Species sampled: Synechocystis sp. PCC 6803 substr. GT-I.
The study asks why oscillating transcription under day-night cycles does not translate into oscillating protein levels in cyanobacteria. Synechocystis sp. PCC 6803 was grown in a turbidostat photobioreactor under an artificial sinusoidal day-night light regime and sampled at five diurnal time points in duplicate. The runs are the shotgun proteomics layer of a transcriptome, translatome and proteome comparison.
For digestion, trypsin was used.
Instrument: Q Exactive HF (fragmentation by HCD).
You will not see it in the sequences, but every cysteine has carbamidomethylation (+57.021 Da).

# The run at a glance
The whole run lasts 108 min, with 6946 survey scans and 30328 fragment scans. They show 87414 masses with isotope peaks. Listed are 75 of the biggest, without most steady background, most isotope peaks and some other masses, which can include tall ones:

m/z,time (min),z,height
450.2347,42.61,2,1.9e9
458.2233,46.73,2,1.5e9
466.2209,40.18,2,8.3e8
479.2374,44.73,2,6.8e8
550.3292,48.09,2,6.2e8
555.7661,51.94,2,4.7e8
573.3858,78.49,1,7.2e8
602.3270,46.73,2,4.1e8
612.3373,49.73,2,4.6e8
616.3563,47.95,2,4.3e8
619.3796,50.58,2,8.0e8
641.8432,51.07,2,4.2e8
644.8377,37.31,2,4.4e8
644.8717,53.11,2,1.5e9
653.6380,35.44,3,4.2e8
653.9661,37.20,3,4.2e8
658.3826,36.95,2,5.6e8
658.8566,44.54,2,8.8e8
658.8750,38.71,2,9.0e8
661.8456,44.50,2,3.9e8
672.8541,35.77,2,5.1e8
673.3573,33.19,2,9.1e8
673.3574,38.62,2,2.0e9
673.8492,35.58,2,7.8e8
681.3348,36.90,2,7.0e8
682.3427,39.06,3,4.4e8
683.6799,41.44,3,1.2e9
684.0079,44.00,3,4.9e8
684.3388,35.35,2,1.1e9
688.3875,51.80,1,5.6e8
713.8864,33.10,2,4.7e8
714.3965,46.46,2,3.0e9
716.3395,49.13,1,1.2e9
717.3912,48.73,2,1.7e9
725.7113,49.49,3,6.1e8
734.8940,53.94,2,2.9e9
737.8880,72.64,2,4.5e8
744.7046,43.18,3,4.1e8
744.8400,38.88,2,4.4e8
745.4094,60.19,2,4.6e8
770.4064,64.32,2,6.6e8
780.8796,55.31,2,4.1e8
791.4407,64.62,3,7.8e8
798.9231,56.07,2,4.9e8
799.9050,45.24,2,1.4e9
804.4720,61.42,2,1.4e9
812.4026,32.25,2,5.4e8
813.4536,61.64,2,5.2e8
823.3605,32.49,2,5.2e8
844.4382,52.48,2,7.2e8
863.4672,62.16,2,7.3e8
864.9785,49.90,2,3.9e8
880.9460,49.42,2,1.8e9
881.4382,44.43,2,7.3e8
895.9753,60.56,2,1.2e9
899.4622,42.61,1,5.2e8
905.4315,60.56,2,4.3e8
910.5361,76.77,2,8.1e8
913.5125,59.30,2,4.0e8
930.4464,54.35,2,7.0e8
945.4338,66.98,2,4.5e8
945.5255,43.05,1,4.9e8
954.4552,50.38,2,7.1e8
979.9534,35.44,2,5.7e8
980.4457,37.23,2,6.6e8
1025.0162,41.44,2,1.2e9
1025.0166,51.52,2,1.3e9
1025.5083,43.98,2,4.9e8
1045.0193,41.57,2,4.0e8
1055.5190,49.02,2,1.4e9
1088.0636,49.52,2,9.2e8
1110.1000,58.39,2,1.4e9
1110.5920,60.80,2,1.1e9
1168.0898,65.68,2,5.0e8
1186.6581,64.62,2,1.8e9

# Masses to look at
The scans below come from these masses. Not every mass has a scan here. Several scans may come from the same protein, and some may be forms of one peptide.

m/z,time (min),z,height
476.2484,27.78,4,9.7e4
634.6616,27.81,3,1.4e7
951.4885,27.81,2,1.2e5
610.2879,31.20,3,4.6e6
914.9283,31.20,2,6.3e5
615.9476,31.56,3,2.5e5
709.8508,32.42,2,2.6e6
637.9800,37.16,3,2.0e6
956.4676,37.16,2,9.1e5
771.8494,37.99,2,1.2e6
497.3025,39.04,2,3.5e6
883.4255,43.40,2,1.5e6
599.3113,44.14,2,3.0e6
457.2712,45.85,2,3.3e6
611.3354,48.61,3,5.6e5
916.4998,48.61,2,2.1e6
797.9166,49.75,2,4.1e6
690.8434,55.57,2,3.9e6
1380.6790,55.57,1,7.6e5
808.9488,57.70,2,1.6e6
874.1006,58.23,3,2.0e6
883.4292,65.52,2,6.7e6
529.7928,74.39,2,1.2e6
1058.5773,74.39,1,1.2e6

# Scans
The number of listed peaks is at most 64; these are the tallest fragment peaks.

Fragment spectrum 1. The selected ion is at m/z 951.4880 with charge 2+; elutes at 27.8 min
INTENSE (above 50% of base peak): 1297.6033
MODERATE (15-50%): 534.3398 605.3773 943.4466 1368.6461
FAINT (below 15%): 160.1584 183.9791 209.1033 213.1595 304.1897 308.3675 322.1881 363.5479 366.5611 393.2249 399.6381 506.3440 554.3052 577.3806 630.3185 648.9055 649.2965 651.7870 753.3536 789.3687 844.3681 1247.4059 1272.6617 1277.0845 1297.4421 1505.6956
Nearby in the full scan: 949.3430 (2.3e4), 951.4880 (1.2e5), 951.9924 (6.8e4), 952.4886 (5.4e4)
Matched peaks: AH internal (209.1033); b(2) (213.1595); LAH internal (322.1881); LAHA internal (393.2249); a(5) (506.3440); b(5) (534.3398); a(6) (577.3806); b(6) (605.3773); y(6) (630.3185); y(15)^2 (753.3536); y(9) (943.4466); b(13) (1272.6617); y(13) (1297.6033); y(14) (1368.6461); y(15) (1505.6956)
Best candidate: IVLAHAPGAEPSEPSSPSR
Reliability: 0.90
Competing matches: none in contention
From: NarL subfamily (sll0921, P74298)

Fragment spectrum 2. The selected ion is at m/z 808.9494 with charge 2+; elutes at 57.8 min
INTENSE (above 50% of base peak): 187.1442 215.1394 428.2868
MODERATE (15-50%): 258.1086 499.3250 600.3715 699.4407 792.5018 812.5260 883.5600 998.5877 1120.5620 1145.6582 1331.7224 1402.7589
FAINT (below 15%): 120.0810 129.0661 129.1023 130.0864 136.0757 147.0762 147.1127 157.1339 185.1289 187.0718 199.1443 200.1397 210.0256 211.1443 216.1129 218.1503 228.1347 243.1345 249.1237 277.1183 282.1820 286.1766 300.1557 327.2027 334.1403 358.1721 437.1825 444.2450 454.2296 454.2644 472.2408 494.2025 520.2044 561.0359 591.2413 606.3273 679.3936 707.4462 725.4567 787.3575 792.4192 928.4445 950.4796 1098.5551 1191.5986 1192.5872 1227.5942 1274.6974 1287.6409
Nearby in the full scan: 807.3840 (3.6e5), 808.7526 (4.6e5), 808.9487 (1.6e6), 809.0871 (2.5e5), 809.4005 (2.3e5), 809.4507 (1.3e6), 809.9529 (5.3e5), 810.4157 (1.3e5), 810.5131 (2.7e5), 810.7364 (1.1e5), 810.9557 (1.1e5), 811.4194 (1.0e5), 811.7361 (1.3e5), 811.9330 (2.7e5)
Matched peaks: F immonium (120.0810); AG internal (129.0661); y(1)-18 (129.1023); y(1)-17 (130.0864); y(1) (147.1127); LA-28 internal (157.1339); LA internal (185.1289); GE internal (187.0718); a(2) (187.1442); y(2)-18 (200.1397); PI internal (211.1443); b(2) (215.1394); y(2) (218.1503); EF-28 internal (249.1237); AGE internal (258.1086); EF internal (277.1183); API internal (282.1820); b(3) (286.1766); DAI internal (300.1557); GEF internal (334.1403); y(4) (428.2868); a(5) (444.2450); b(5)-18 (454.2296); b(5) (472.2408); y(5) (499.3250); y(6) (600.3715); y(7) (699.4407); b(8)-18 (787.3575); y(8) (812.5260); y(9) (883.5600); y(10) (998.5877); y(11) (1145.6582); y(12) (1274.6974); y(13) (1331.7224); y(14) (1402.7589)
Best candidate: TLAGEFDAIVTAPIAK
Reliability: 0.99
Competing matches: none in contention
From: 4-hydroxythreonine-4-phosphate dehydrogenase (pdxA, Q55982)

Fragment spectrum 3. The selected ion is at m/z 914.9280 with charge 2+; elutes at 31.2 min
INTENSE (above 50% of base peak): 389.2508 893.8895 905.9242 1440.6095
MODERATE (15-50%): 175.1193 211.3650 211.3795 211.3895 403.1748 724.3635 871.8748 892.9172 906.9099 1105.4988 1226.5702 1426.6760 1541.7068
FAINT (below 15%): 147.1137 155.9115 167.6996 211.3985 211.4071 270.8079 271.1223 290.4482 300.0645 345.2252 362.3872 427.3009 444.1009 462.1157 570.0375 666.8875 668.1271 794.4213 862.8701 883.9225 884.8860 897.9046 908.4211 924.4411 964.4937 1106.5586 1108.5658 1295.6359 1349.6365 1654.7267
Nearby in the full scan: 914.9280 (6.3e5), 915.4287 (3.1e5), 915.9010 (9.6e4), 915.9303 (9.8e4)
Matched peaks: y(1) (175.1193); b(2)-17 (271.1223); y(3) (389.2508); b(3) (403.1748); y(6) (724.3635); p-18^2 (905.9242); y(8) (924.4411); b(10) (1105.4988); y(11) (1226.5702); y(13) (1426.6760); b(13) (1440.6095); y(14) (1541.7068); b(15) (1654.7267)
Best candidate: MRDSISNTAEYGDLTR
Reliability: 0.90
Competing matches: none in contention
From: Ketol-acid reductoisomerase (NADP(+)) (ilvC, P29107)

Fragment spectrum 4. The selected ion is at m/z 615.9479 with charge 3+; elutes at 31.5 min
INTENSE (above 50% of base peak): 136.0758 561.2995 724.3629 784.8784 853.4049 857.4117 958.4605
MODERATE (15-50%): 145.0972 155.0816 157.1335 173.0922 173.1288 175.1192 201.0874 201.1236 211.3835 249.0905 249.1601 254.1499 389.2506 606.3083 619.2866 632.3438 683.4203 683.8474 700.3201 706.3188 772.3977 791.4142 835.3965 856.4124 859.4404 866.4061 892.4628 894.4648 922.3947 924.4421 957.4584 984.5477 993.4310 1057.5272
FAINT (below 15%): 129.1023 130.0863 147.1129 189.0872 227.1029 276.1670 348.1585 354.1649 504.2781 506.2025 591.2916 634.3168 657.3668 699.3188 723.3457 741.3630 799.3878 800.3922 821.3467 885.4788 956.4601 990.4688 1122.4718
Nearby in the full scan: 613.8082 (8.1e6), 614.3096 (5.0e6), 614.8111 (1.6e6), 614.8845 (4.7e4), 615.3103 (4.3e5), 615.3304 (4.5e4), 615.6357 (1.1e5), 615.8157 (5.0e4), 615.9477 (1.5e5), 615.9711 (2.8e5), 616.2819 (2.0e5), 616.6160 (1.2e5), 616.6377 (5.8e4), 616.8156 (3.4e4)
Compared with scan 3, this peptide measures about 16.98 Da heavier. Shared peaks include scan 3's y(1), y(3), y(6) and y(8). Shifted by that mass: that scan's b(10) to 1122.4718.
Matched peaks: Y immonium (136.0758); y(1) (175.1192); y(2) (276.1670); y(3) (389.2506); y(4) (504.2781); b(4) (506.2025); y(5) (561.2995); a(5) (591.2916); b(5) (619.2866); b(6) (706.3188); y(6) (724.3629); b(7) (821.3467); y(7)-18 (835.3965); y(7) (853.4049); b(8) (922.3947); y(8) (924.4421); b(9) (993.4310); b(10) (1122.4718)
Best candidate: M[+15.9949]RDSISN[+0.9840]TAEYGDLTR
Reliability: 0.99
Competing matches: none in contention
From: Ketol-acid reductoisomerase (NADP(+)) (ilvC, P29107)

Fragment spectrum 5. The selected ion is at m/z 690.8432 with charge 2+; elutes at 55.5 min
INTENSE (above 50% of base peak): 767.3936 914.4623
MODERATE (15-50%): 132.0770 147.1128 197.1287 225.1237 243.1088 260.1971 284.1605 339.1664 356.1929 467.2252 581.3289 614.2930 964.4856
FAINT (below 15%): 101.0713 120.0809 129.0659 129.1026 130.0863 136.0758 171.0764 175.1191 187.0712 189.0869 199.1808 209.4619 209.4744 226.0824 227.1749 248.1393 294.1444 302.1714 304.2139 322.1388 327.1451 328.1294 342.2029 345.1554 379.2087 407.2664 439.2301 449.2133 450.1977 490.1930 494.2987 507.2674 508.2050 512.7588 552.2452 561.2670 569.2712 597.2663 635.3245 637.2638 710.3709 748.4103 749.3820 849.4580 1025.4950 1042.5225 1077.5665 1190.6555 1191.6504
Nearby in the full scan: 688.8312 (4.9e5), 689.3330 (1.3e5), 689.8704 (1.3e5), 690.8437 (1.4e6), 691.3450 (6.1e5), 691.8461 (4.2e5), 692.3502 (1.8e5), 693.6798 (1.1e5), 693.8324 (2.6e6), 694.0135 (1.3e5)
Matched peaks: Q immonium (101.0713); F immonium (120.0809); y(1)-18 (129.1026); y(1)-17 (130.0863); y(1) (147.1128); GE internal (187.0712); a(2) (197.1287); b(2) (225.1237); NQ internal (243.1088); y(2) (260.1971); b(3)-17 (322.1388); b(3) (339.1664); INQ internal (356.1929); y(3) (407.2664); a(4) (439.2301); b(4)-18 (449.2133); b(4)-17 (450.1977); b(4) (467.2252); y(4) (494.2987); y(9)-18^2 (512.7588); y(5) (581.3289); b(5)-17 (597.2663); b(5) (614.2930); y(11)^2 (635.3245); y(6) (710.3709); y(7)-18 (749.3820); y(7) (767.3936); y(8) (914.4623); y(9)-17 (1025.4950); y(9) (1042.5225)
Best candidate: [-17.0265]-QINQFGESSFIK
Reliability: 0.99
Competing matches: none in contention
From: Acetolactate synthase (ilvB, P73918)

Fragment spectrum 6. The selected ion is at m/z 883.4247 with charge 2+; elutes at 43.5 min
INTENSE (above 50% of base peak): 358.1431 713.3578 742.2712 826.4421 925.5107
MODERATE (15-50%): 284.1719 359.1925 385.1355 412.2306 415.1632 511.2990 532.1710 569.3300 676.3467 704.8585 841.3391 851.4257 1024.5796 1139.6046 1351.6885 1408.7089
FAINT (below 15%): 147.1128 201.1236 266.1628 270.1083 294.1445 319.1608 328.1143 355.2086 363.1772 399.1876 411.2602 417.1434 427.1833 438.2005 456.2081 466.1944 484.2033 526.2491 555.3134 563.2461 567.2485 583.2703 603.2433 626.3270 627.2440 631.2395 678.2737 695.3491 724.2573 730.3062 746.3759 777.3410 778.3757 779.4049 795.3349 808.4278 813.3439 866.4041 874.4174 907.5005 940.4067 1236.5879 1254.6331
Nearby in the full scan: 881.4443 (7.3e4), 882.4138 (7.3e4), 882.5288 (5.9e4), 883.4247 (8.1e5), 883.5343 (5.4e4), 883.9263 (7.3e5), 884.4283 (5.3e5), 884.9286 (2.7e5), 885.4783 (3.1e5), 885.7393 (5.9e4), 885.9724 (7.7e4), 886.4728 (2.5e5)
Matched peaks: y(1) (147.1128); IS internal (201.1236); y(2)-18 (266.1628); GPD internal (270.1083); y(2) (284.1719); b(3)-64 (294.1445); PDD internal (328.1143); y(3) (355.2086); b(3) (358.1431); GPDD internal (385.1355); y(4) (412.2306); b(4) (415.1632); M[+15.9949]GPD internal (417.1434); PDDV internal (427.1833); y(5) (511.2990); PDDVV internal (526.2491); b(6)-64 (563.2461); y(6) (626.3270); b(6) (627.2440); y(13)^2 (676.3467); b(7)-64 (678.2737); y(7)-18 (695.3491); y(14)^2 (704.8585); y(7) (713.3578); b(7)-18 (724.2573); b(7) (742.2712); y(15)-64^2 (746.3759); b(8)-64 (777.3410); y(15)^2 (778.3757); y(8)-18 (808.4278); a(8) (813.3439); y(8) (826.4421); b(8) (841.3391); p-64^2 (851.4257); p-18^2 (874.4174); y(9)-18 (907.5005); y(9) (925.5107); b(9) (940.4067); y(10) (1024.5796); y(11) (1139.6046); y(12) (1254.6331); y(13) (1351.6885); y(14) (1408.7089)
Best candidate: [-17.0265]-QVM[+15.9949]GPDDVVISDVGAHK
Reliability: 0.99
Competing matches: none in contention
From: Acetolactate synthase (ilvB, P73918)

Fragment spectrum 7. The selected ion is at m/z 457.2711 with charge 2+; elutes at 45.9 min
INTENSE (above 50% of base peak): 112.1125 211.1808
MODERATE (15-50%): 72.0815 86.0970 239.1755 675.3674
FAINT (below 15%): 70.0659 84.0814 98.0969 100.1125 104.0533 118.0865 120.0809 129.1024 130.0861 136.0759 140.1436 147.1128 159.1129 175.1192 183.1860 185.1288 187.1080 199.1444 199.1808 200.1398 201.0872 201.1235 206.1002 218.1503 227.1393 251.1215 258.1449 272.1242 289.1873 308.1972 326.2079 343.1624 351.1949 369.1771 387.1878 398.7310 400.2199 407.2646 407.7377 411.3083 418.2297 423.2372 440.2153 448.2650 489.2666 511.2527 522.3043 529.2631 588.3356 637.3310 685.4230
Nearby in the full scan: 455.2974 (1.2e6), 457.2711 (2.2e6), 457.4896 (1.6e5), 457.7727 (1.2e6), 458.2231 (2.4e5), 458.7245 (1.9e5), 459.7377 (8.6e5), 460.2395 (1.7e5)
Matched peaks: V immonium (72.0815); K-17 immonium (84.0814); L/I immonium (86.0970); a(1) (98.0969); y(1)-18 (129.1024); y(1)-17 (130.0861); y(1) (147.1128); SV-28 internal (159.1129); SV internal (187.1080); y(2)-18 (200.1398); AE internal (201.0872); y(2)-17 (201.1235); a(2) (211.1808); y(2) (218.1503); b(2) (239.1755); SVA internal (258.1449); AEA internal (272.1242); y(3) (289.1873); b(3)-18 (308.1972); b(3) (326.2079); AEAA internal (343.1624); SVAE internal (387.1878); y(4)-18 (400.2199); b(4)-18 (407.2646); y(4) (418.2297); p-18^2 (448.2650); y(5) (489.2666); y(6) (588.3356); y(7) (675.3674)
Best candidate: [+26.0157]-VLSVAEAAK
Reliability: 0.85
Competing matches: none in contention
From: Ketol-acid reductoisomerase (NADP(+)) (ilvC, P29107)

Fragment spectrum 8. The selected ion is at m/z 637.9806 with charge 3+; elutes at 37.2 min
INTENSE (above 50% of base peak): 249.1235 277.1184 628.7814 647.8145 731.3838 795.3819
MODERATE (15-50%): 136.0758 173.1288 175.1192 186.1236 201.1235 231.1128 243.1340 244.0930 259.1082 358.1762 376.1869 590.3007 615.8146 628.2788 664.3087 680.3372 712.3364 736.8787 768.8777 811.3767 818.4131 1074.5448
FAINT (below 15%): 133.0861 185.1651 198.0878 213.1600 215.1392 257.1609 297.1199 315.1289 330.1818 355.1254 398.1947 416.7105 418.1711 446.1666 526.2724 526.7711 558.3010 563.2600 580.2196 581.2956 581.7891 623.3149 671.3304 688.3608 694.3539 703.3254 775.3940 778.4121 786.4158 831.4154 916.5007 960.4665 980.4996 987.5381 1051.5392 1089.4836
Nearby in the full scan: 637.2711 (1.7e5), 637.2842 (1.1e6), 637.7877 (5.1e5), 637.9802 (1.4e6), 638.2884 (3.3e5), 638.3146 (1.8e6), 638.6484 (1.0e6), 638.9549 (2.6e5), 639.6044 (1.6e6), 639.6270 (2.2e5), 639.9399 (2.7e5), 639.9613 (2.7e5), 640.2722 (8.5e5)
Matched peaks: y(1) (175.1192); VL-28 internal (185.1651); GK internal (186.1236); VL internal (213.1600); LE-28 internal (215.1392); LE internal (243.1340); N[+0.9840]Q internal (244.0930); a(2) (249.1235); AGK internal (257.1609); b(2)-18 (259.1082); b(2) (277.1184); N[+0.9840]QA internal (315.1289); b(3)-18 (358.1762); b(3) (376.1869); y(7)^2 (398.1947); y(10)^2 (526.2724); y(10)^2 isotope (526.7711); y(11)-64^2 (558.3010); y(11)-18^2 (581.2956); y(11)-17^2 (581.7891); y(11)^2 (590.3007); y(12)-64^2 (615.8146); y(12)^2 (647.8145); y(13)-64^2 (680.3372); y(13)-18^2 (703.3254); y(13)^2 (712.3364); y(7)-64 (731.3838); y(14)-64^2 (736.8787); y(14)^2 (768.8777); y(15)-64^2 (786.4158); y(7) (795.3819); y(15)^2 (818.4131); y(9)-64 (916.5007); y(9) (980.4996); y(10)-64 (987.5381); y(10) (1051.5392)
Best candidate: EFVLEN[+0.9840]QAGKPGFTAM[+15.9949]R
Reliability: 0.95
Competing matches: none in contention
From: Ketol-acid reductoisomerase (NADP(+)) (ilvC, P29107)

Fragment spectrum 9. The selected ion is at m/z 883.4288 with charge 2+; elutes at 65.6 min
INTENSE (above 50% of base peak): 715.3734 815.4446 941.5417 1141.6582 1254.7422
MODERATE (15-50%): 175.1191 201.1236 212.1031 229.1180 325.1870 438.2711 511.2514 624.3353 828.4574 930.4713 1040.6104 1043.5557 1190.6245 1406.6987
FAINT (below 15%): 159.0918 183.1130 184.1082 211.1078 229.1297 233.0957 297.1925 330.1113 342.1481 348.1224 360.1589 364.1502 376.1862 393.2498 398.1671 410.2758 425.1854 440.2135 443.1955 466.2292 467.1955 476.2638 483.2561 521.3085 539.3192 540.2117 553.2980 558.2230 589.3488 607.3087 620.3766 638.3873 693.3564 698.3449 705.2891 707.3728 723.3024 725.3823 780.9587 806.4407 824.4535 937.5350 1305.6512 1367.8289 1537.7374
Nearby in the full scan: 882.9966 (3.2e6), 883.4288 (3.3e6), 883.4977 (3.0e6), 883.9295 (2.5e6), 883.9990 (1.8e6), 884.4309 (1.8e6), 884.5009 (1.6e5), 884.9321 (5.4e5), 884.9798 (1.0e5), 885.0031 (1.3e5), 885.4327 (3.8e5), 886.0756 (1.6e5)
Matched peaks: y(1) (175.1191); a(2) (201.1236); b(2)-18 (211.1078); b(2) (229.1180); MTD-18 internal (330.1113); b(3)-18 (342.1481); MTD internal (348.1224); b(3) (360.1589); TDF internal (364.1502); DFL internal (376.1862); b(4)-18 (443.1955); y(4) (476.2638); b(5)-18 (558.2230); y(5) (589.3488); b(6)-18 (705.2891); b(6) (723.3024); y(7) (815.4446); y(8) (930.4713); y(9) (1043.5557); y(10) (1190.6245); y(11) (1305.6512); y(12) (1406.6987); y(13) (1537.7374)
Best candidate: EVMTDFLDPEIGLMR
Reliability: 0.99
Competing matches: none in contention
From: Renin-binding protein (slr1975, P74124)
Another precursor seems to contribute: ADPNLLTVILPQSLDR, charge 2, m/z 883.00; its peaks: b(4) (398.1671); b(5) (511.2514); b(6) (624.3353); y(6) (715.3734); b(7) (725.3823); b(8) (824.4535); y(7) (828.4574); b(9) (937.5350); y(8) (941.5417); y(9) (1040.6104); y(10) (1141.6582); y(11) (1254.7422); y(12) (1367.8289)

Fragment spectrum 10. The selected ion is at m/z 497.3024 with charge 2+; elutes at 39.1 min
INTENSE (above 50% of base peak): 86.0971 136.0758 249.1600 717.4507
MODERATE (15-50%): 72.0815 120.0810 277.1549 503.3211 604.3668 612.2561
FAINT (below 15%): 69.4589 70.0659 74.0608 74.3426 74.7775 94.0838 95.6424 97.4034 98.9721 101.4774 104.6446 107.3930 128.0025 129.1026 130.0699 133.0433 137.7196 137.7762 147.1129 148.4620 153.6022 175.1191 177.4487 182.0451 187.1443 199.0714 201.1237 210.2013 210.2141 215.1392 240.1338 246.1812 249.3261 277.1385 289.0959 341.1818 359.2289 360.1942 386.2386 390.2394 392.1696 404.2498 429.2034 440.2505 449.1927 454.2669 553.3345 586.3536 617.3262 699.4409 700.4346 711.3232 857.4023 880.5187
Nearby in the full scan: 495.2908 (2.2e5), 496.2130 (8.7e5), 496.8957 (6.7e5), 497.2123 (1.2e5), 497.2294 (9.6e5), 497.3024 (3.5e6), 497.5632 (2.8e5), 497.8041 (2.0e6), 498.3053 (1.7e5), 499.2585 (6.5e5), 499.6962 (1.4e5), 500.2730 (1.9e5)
Matched peaks: V immonium (72.0815); T immonium (74.0608); L/I immonium (86.0971); y(1)-18 (129.1026); Y immonium (136.0758); y(1) (147.1129); IT-28 internal (187.1443); TV internal (201.1237); IT internal (215.1392); y(2) (246.1812); a(2) (249.1600); b(2) (277.1549); y(7)^2 (359.2289); y(4)-18 (386.2386); b(3) (390.2394); y(4) (404.2498); y(5) (503.3211); y(6)-18 (586.3536); y(6) (604.3668); y(7)-18 (699.4409); y(7) (717.4507); y(8) (880.5187)
Best candidate: LYITVGTVK
Reliability: 0.99
Competing matches: none in contention
From: NarL subfamily (sll0921, P74298)

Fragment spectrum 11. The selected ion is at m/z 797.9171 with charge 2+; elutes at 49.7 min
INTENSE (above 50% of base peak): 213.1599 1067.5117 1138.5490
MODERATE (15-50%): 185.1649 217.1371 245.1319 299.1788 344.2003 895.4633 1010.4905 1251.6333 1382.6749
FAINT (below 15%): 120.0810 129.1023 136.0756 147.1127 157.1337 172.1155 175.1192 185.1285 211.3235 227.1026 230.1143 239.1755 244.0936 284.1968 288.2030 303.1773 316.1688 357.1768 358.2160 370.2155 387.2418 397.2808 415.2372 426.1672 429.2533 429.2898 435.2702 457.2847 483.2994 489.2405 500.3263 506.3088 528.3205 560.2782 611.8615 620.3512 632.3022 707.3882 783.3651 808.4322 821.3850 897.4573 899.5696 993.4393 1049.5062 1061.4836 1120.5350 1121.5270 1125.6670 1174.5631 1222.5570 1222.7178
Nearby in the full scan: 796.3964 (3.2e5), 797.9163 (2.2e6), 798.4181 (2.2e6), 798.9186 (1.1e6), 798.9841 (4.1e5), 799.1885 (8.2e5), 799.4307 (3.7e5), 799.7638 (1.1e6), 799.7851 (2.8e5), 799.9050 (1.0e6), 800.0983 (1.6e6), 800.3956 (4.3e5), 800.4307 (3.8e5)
Matched peaks: F immonium (120.0810); LA-28 internal (157.1337); y(1) (175.1192); LA internal (185.1285); a(2) (185.1649); b(2) (213.1599); LM-28 internal (217.1371); AGD internal (244.0936); LM internal (245.1319); y(2) (288.2030); MLA internal (316.1688); b(3) (344.2003); LAGD internal (357.1768); LML internal (358.2160); LMLA internal (429.2533); a(4) (429.2898); y(3) (435.2702); b(4) (457.2847); a(5) (500.3263); y(4) (506.3088); b(5) (528.3205); y(5) (620.3512); y(6) (707.3882); y(7) (808.4322); y(8) (895.4633); y(9) (1010.4905); y(10)-18 (1049.5062); y(10) (1067.5117); y(11)-18 (1120.5350); y(11)-17 (1121.5270); y(11) (1138.5490); y(12) (1251.6333); y(13) (1382.6749)
Best candidate: VLMLAGDSTSNAFIR
Reliability: 0.99
Competing matches: none in contention
From: Sll0585 protein (sll0585, Q55865)

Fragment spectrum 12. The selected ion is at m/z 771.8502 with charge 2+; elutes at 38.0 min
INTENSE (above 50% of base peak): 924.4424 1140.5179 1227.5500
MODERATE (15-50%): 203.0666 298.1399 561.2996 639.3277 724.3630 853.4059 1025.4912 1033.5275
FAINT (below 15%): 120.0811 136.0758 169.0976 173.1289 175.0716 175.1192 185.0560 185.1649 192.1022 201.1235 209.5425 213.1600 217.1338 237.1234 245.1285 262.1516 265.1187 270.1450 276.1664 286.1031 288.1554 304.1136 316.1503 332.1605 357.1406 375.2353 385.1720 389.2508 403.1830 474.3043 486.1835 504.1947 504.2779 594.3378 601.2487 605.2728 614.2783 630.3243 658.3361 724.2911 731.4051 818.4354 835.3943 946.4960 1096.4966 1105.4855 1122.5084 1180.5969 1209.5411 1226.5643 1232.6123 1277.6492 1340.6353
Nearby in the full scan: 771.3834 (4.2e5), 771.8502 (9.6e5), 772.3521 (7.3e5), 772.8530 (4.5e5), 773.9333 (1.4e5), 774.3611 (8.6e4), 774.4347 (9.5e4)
Relative to scan 3, this peptide measures about 286.16 Da lighter. Recurring here: that scan's y(1), y(3), y(6) and y(8). Shifted by that mass: that scan's y(13) to 1140.5179 (y(10) here).
Matched peaks: Y immonium (136.0758); SI-28 internal (173.1289); a(2) (175.0716); y(1) (175.1192); b(2)-18 (185.0560); SI internal (201.1235); b(2) (203.0666); y(2) (276.1664); SN[+0.9840]T-18 internal (286.1031); a(3) (288.1554); b(3)-18 (298.1399); SN[+0.9840]T internal (304.1136); b(3) (316.1503); b(4)-18 (385.1720); y(3) (389.2508); b(4) (403.1830); y(4) (504.2779); y(5) (561.2996); b(6)-18 (601.2487); y(11)-18^2 (605.2728); y(11)^2 (614.2783); y(6) (724.3630); y(7)-18 (835.3943); y(7) (853.4059); y(8) (924.4424); y(9) (1025.4912); y(10)-18 (1122.5084); y(10) (1140.5179); y(11)-18 (1209.5411); y(11) (1227.5500); y(12) (1340.6353)
Best candidate: DSISN[+0.9840]TAEYGDLTR
Reliability: 0.99
Competing matches: none in contention
From: Ketol-acid reductoisomerase (NADP(+)) (ilvC, P29107)

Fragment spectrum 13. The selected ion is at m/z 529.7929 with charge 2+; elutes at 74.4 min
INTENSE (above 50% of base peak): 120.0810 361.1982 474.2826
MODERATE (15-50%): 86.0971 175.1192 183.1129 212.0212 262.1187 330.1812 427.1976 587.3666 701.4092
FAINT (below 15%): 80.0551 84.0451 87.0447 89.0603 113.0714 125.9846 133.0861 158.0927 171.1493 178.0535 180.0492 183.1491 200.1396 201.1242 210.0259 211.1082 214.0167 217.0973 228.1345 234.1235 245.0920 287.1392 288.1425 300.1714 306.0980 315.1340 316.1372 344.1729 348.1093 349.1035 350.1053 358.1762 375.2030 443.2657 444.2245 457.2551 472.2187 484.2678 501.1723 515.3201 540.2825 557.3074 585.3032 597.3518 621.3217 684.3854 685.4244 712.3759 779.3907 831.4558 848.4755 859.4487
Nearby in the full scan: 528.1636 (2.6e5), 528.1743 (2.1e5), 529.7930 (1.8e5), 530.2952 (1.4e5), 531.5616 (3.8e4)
Matched peaks: a(1) (84.0451); L/I immonium (86.0971); F immonium (120.0810); y(1)-17 (158.0927); y(1) (175.1192); a(2) (183.1129); NI-28 internal (200.1396); b(2) (211.1082); NI internal (228.1345); FN-28 internal (234.1235); FN internal (262.1187); LW internal (300.1714); a(3) (330.1812); y(2)-17 (344.1729); b(3) (358.1762); y(2) (361.1982); FNI internal (375.2030); a(4) (444.2245); y(3)-17 (457.2551); b(4) (472.2187); y(3) (474.2826); a(5) (557.3074); b(5) (585.3032); y(4) (587.3666); y(5)-17 (684.3854); y(5) (701.4092); y(6)-17 (831.4558); y(6) (848.4755)
Best candidate: [-17.0265]-QVFNILWR
Reliability: 0.99
Competing matches: none in contention
From: Sll0585 protein (sll0585, Q55865)

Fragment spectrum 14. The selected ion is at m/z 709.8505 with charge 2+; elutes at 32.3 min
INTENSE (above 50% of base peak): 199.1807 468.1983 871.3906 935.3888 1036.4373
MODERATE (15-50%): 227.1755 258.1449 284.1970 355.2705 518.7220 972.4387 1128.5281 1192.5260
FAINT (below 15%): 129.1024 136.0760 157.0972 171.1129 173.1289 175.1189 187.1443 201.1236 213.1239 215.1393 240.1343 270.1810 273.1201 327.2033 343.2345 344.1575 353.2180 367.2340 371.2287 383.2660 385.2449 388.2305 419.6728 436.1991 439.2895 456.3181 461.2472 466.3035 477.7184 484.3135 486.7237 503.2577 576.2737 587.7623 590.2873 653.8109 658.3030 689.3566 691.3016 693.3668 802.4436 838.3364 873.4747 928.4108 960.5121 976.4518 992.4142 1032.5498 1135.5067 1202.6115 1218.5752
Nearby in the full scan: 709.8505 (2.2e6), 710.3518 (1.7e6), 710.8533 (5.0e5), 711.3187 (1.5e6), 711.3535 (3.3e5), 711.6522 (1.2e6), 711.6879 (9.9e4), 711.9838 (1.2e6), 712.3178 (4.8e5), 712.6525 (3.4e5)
Matched peaks: GV-28 internal (129.1024); GV internal (157.0972); IG internal (171.1129); VT-28 internal (173.1289); y(1) (175.1189); a(2) (199.1807); VT internal (201.1236); b(2) (227.1755); GVT-18 internal (240.1343); GVT internal (258.1449); IGV internal (270.1810); b(3) (284.1970); a(4) (355.2705); IGVT internal (371.2287); b(4) (383.2660); y(7)^2 (419.6728); y(8)-64^2 (436.1991); a(5) (456.3181); y(4) (461.2472); b(5)-18 (466.3035); y(8)^2 (468.1983); b(5) (484.3135); y(9)-64^2 (486.7237); y(9)^2 (518.7220); y(5) (576.2737); y(11)-18^2 (587.7623); y(6) (691.3016); y(7) (838.3364); y(8)-64 (871.3906); y(8) (935.3888); y(9)-64 (972.4387); y(9) (1036.4373); y(11)-64 (1128.5281); y(10) (1135.5067); y(11) (1192.5260)
Best candidate: LIGVTPM[+15.9949]DDSQAR
Reliability: 0.99
Competing matches: none in contention
From: Glutamine--fructose-6-phosphate aminotransferase [isomerizing] (glmS, P72720)

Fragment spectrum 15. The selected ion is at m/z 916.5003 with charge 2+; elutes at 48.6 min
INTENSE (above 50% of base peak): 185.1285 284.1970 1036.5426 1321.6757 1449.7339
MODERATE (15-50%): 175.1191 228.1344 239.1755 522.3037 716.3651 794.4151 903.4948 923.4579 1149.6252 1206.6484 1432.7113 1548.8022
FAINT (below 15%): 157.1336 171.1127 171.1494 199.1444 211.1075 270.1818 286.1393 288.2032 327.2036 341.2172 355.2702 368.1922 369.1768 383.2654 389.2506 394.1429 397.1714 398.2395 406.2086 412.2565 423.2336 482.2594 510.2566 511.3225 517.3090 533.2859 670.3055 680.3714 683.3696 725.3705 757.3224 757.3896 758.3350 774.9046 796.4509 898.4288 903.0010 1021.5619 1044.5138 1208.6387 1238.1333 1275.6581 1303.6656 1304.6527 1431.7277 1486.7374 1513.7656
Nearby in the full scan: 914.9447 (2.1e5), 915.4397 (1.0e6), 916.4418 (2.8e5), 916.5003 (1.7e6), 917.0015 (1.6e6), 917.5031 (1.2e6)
Matched peaks: a(2) (157.1336); AV internal (171.1127); VV-28 internal (171.1494); y(1) (175.1191); b(2) (185.1285); VV internal (199.1444); VQ internal (228.1344); AVV internal (270.1818); b(3) (284.1970); N[+0.9840]GI internal (286.1393); y(2) (288.2032); VVQ internal (327.2036); a(4) (355.2702); b(4) (383.2654); y(3) (389.2506); AVVQ internal (398.2395); y(8)-17^2 (510.2566); b(5) (511.3225); y(4) (517.3090); y(5) (680.3714); b(7) (683.3696); y(12)-18^2 (716.3651); y(12)^2 (725.3705); y(13)^2 (774.9046); y(6) (794.4151); b(8) (796.4509); y(7) (923.4579); b(10)-17 (1021.5619); y(8) (1036.5426); y(9) (1149.6252); y(10) (1206.6484); y(11)-18 (1303.6656); y(11)-17 (1304.6527); y(11) (1321.6757); y(12)-18 (1431.7277); y(12)-17 (1432.7113); y(12) (1449.7339); y(13) (1548.8022)
Best candidate: IAVVQN[+0.9840]GIIENYQTLR
Reliability: 0.99
Competing matches: none in contention
From: Glutamine--fructose-6-phosphate aminotransferase [isomerizing] (glmS, P72720)

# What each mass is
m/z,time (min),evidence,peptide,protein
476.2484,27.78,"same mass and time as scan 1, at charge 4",IVLAHAPGAEPSEPSSPSR,NarL subfamily (P74298)
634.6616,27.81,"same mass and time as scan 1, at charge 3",IVLAHAPGAEPSEPSSPSR,NarL subfamily (P74298)
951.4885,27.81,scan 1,IVLAHAPGAEPSEPSSPSR,NarL subfamily (P74298)
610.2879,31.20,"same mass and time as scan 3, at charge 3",MRDSISNTAEYGDLTR,ilvC
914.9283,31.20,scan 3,MRDSISNTAEYGDLTR,ilvC
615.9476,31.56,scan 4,M[+15.9949]RDSISN[+0.9840]TAEYGDLTR,ilvC
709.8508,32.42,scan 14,LIGVTPM[+15.9949]DDSQAR,glmS
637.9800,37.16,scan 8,EFVLEN[+0.9840]QAGKPGFTAM[+15.9949]R,ilvC
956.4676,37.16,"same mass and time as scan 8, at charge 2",EFVLEN[+0.9840]QAGKPGFTAM[+15.9949]R,ilvC
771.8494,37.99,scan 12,DSISN[+0.9840]TAEYGDLTR,ilvC
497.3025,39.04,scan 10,LYITVGTVK,NarL subfamily (P74298)
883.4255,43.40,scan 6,[-17.0265]-QVM[+15.9949]GPDDVVISDVGAHK,ilvB
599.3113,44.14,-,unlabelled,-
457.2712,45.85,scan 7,[+26.0157]-VLSVAEAAK,ilvC
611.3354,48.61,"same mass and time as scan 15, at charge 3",IAVVQN[+0.9840]GIIENYQTLR,glmS
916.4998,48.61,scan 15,IAVVQN[+0.9840]GIIENYQTLR,glmS
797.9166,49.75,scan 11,VLMLAGDSTSNAFIR,Sll0585 protein (Q55865)
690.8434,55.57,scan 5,[-17.0265]-QINQFGESSFIK,ilvB
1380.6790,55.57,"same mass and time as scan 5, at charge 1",[-17.0265]-QINQFGESSFIK,ilvB
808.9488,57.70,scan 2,TLAGEFDAIVTAPIAK,pdxA
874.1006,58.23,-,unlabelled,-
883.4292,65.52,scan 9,EVMTDFLDPEIGLMR,Renin-binding protein (P74124)
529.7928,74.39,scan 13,[-17.0265]-QVFNILWR,Sll0585 protein (Q55865)
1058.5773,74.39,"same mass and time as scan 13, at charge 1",[-17.0265]-QVFNILWR,Sll0585 protein (Q55865)

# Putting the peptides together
- Scans 1 and 10: 2 peptides of NarL subfamily (sll0921, P74298). These scans cover residues 136-154 and 185-193 of its 222 residues.
- Scans 3, 4, 7, 8 and 12: 4 peptides of Ketol-acid reductoisomerase (NADP(+)) (ilvC, P29107). These scans cover residues 64-72, 247-262 and 290-306 of its 331 residues.
- Scans 5 and 6: 2 peptides of Acetolactate synthase (ilvB, P73918). These scans cover residues 370-386 and 472-483 of its 550 residues.
- Scans 11 and 13: 2 peptides of Sll0585 protein (sll0585, Q55865). These scans cover residues 64-78 and 121-128 of its 342 residues.
- Scans 14 and 15: 2 peptides of Glutamine--fructose-6-phosphate aminotransferase [isomerizing] (glmS, P72720). These scans cover residues 95-110 and 566-578 of its 631 residues.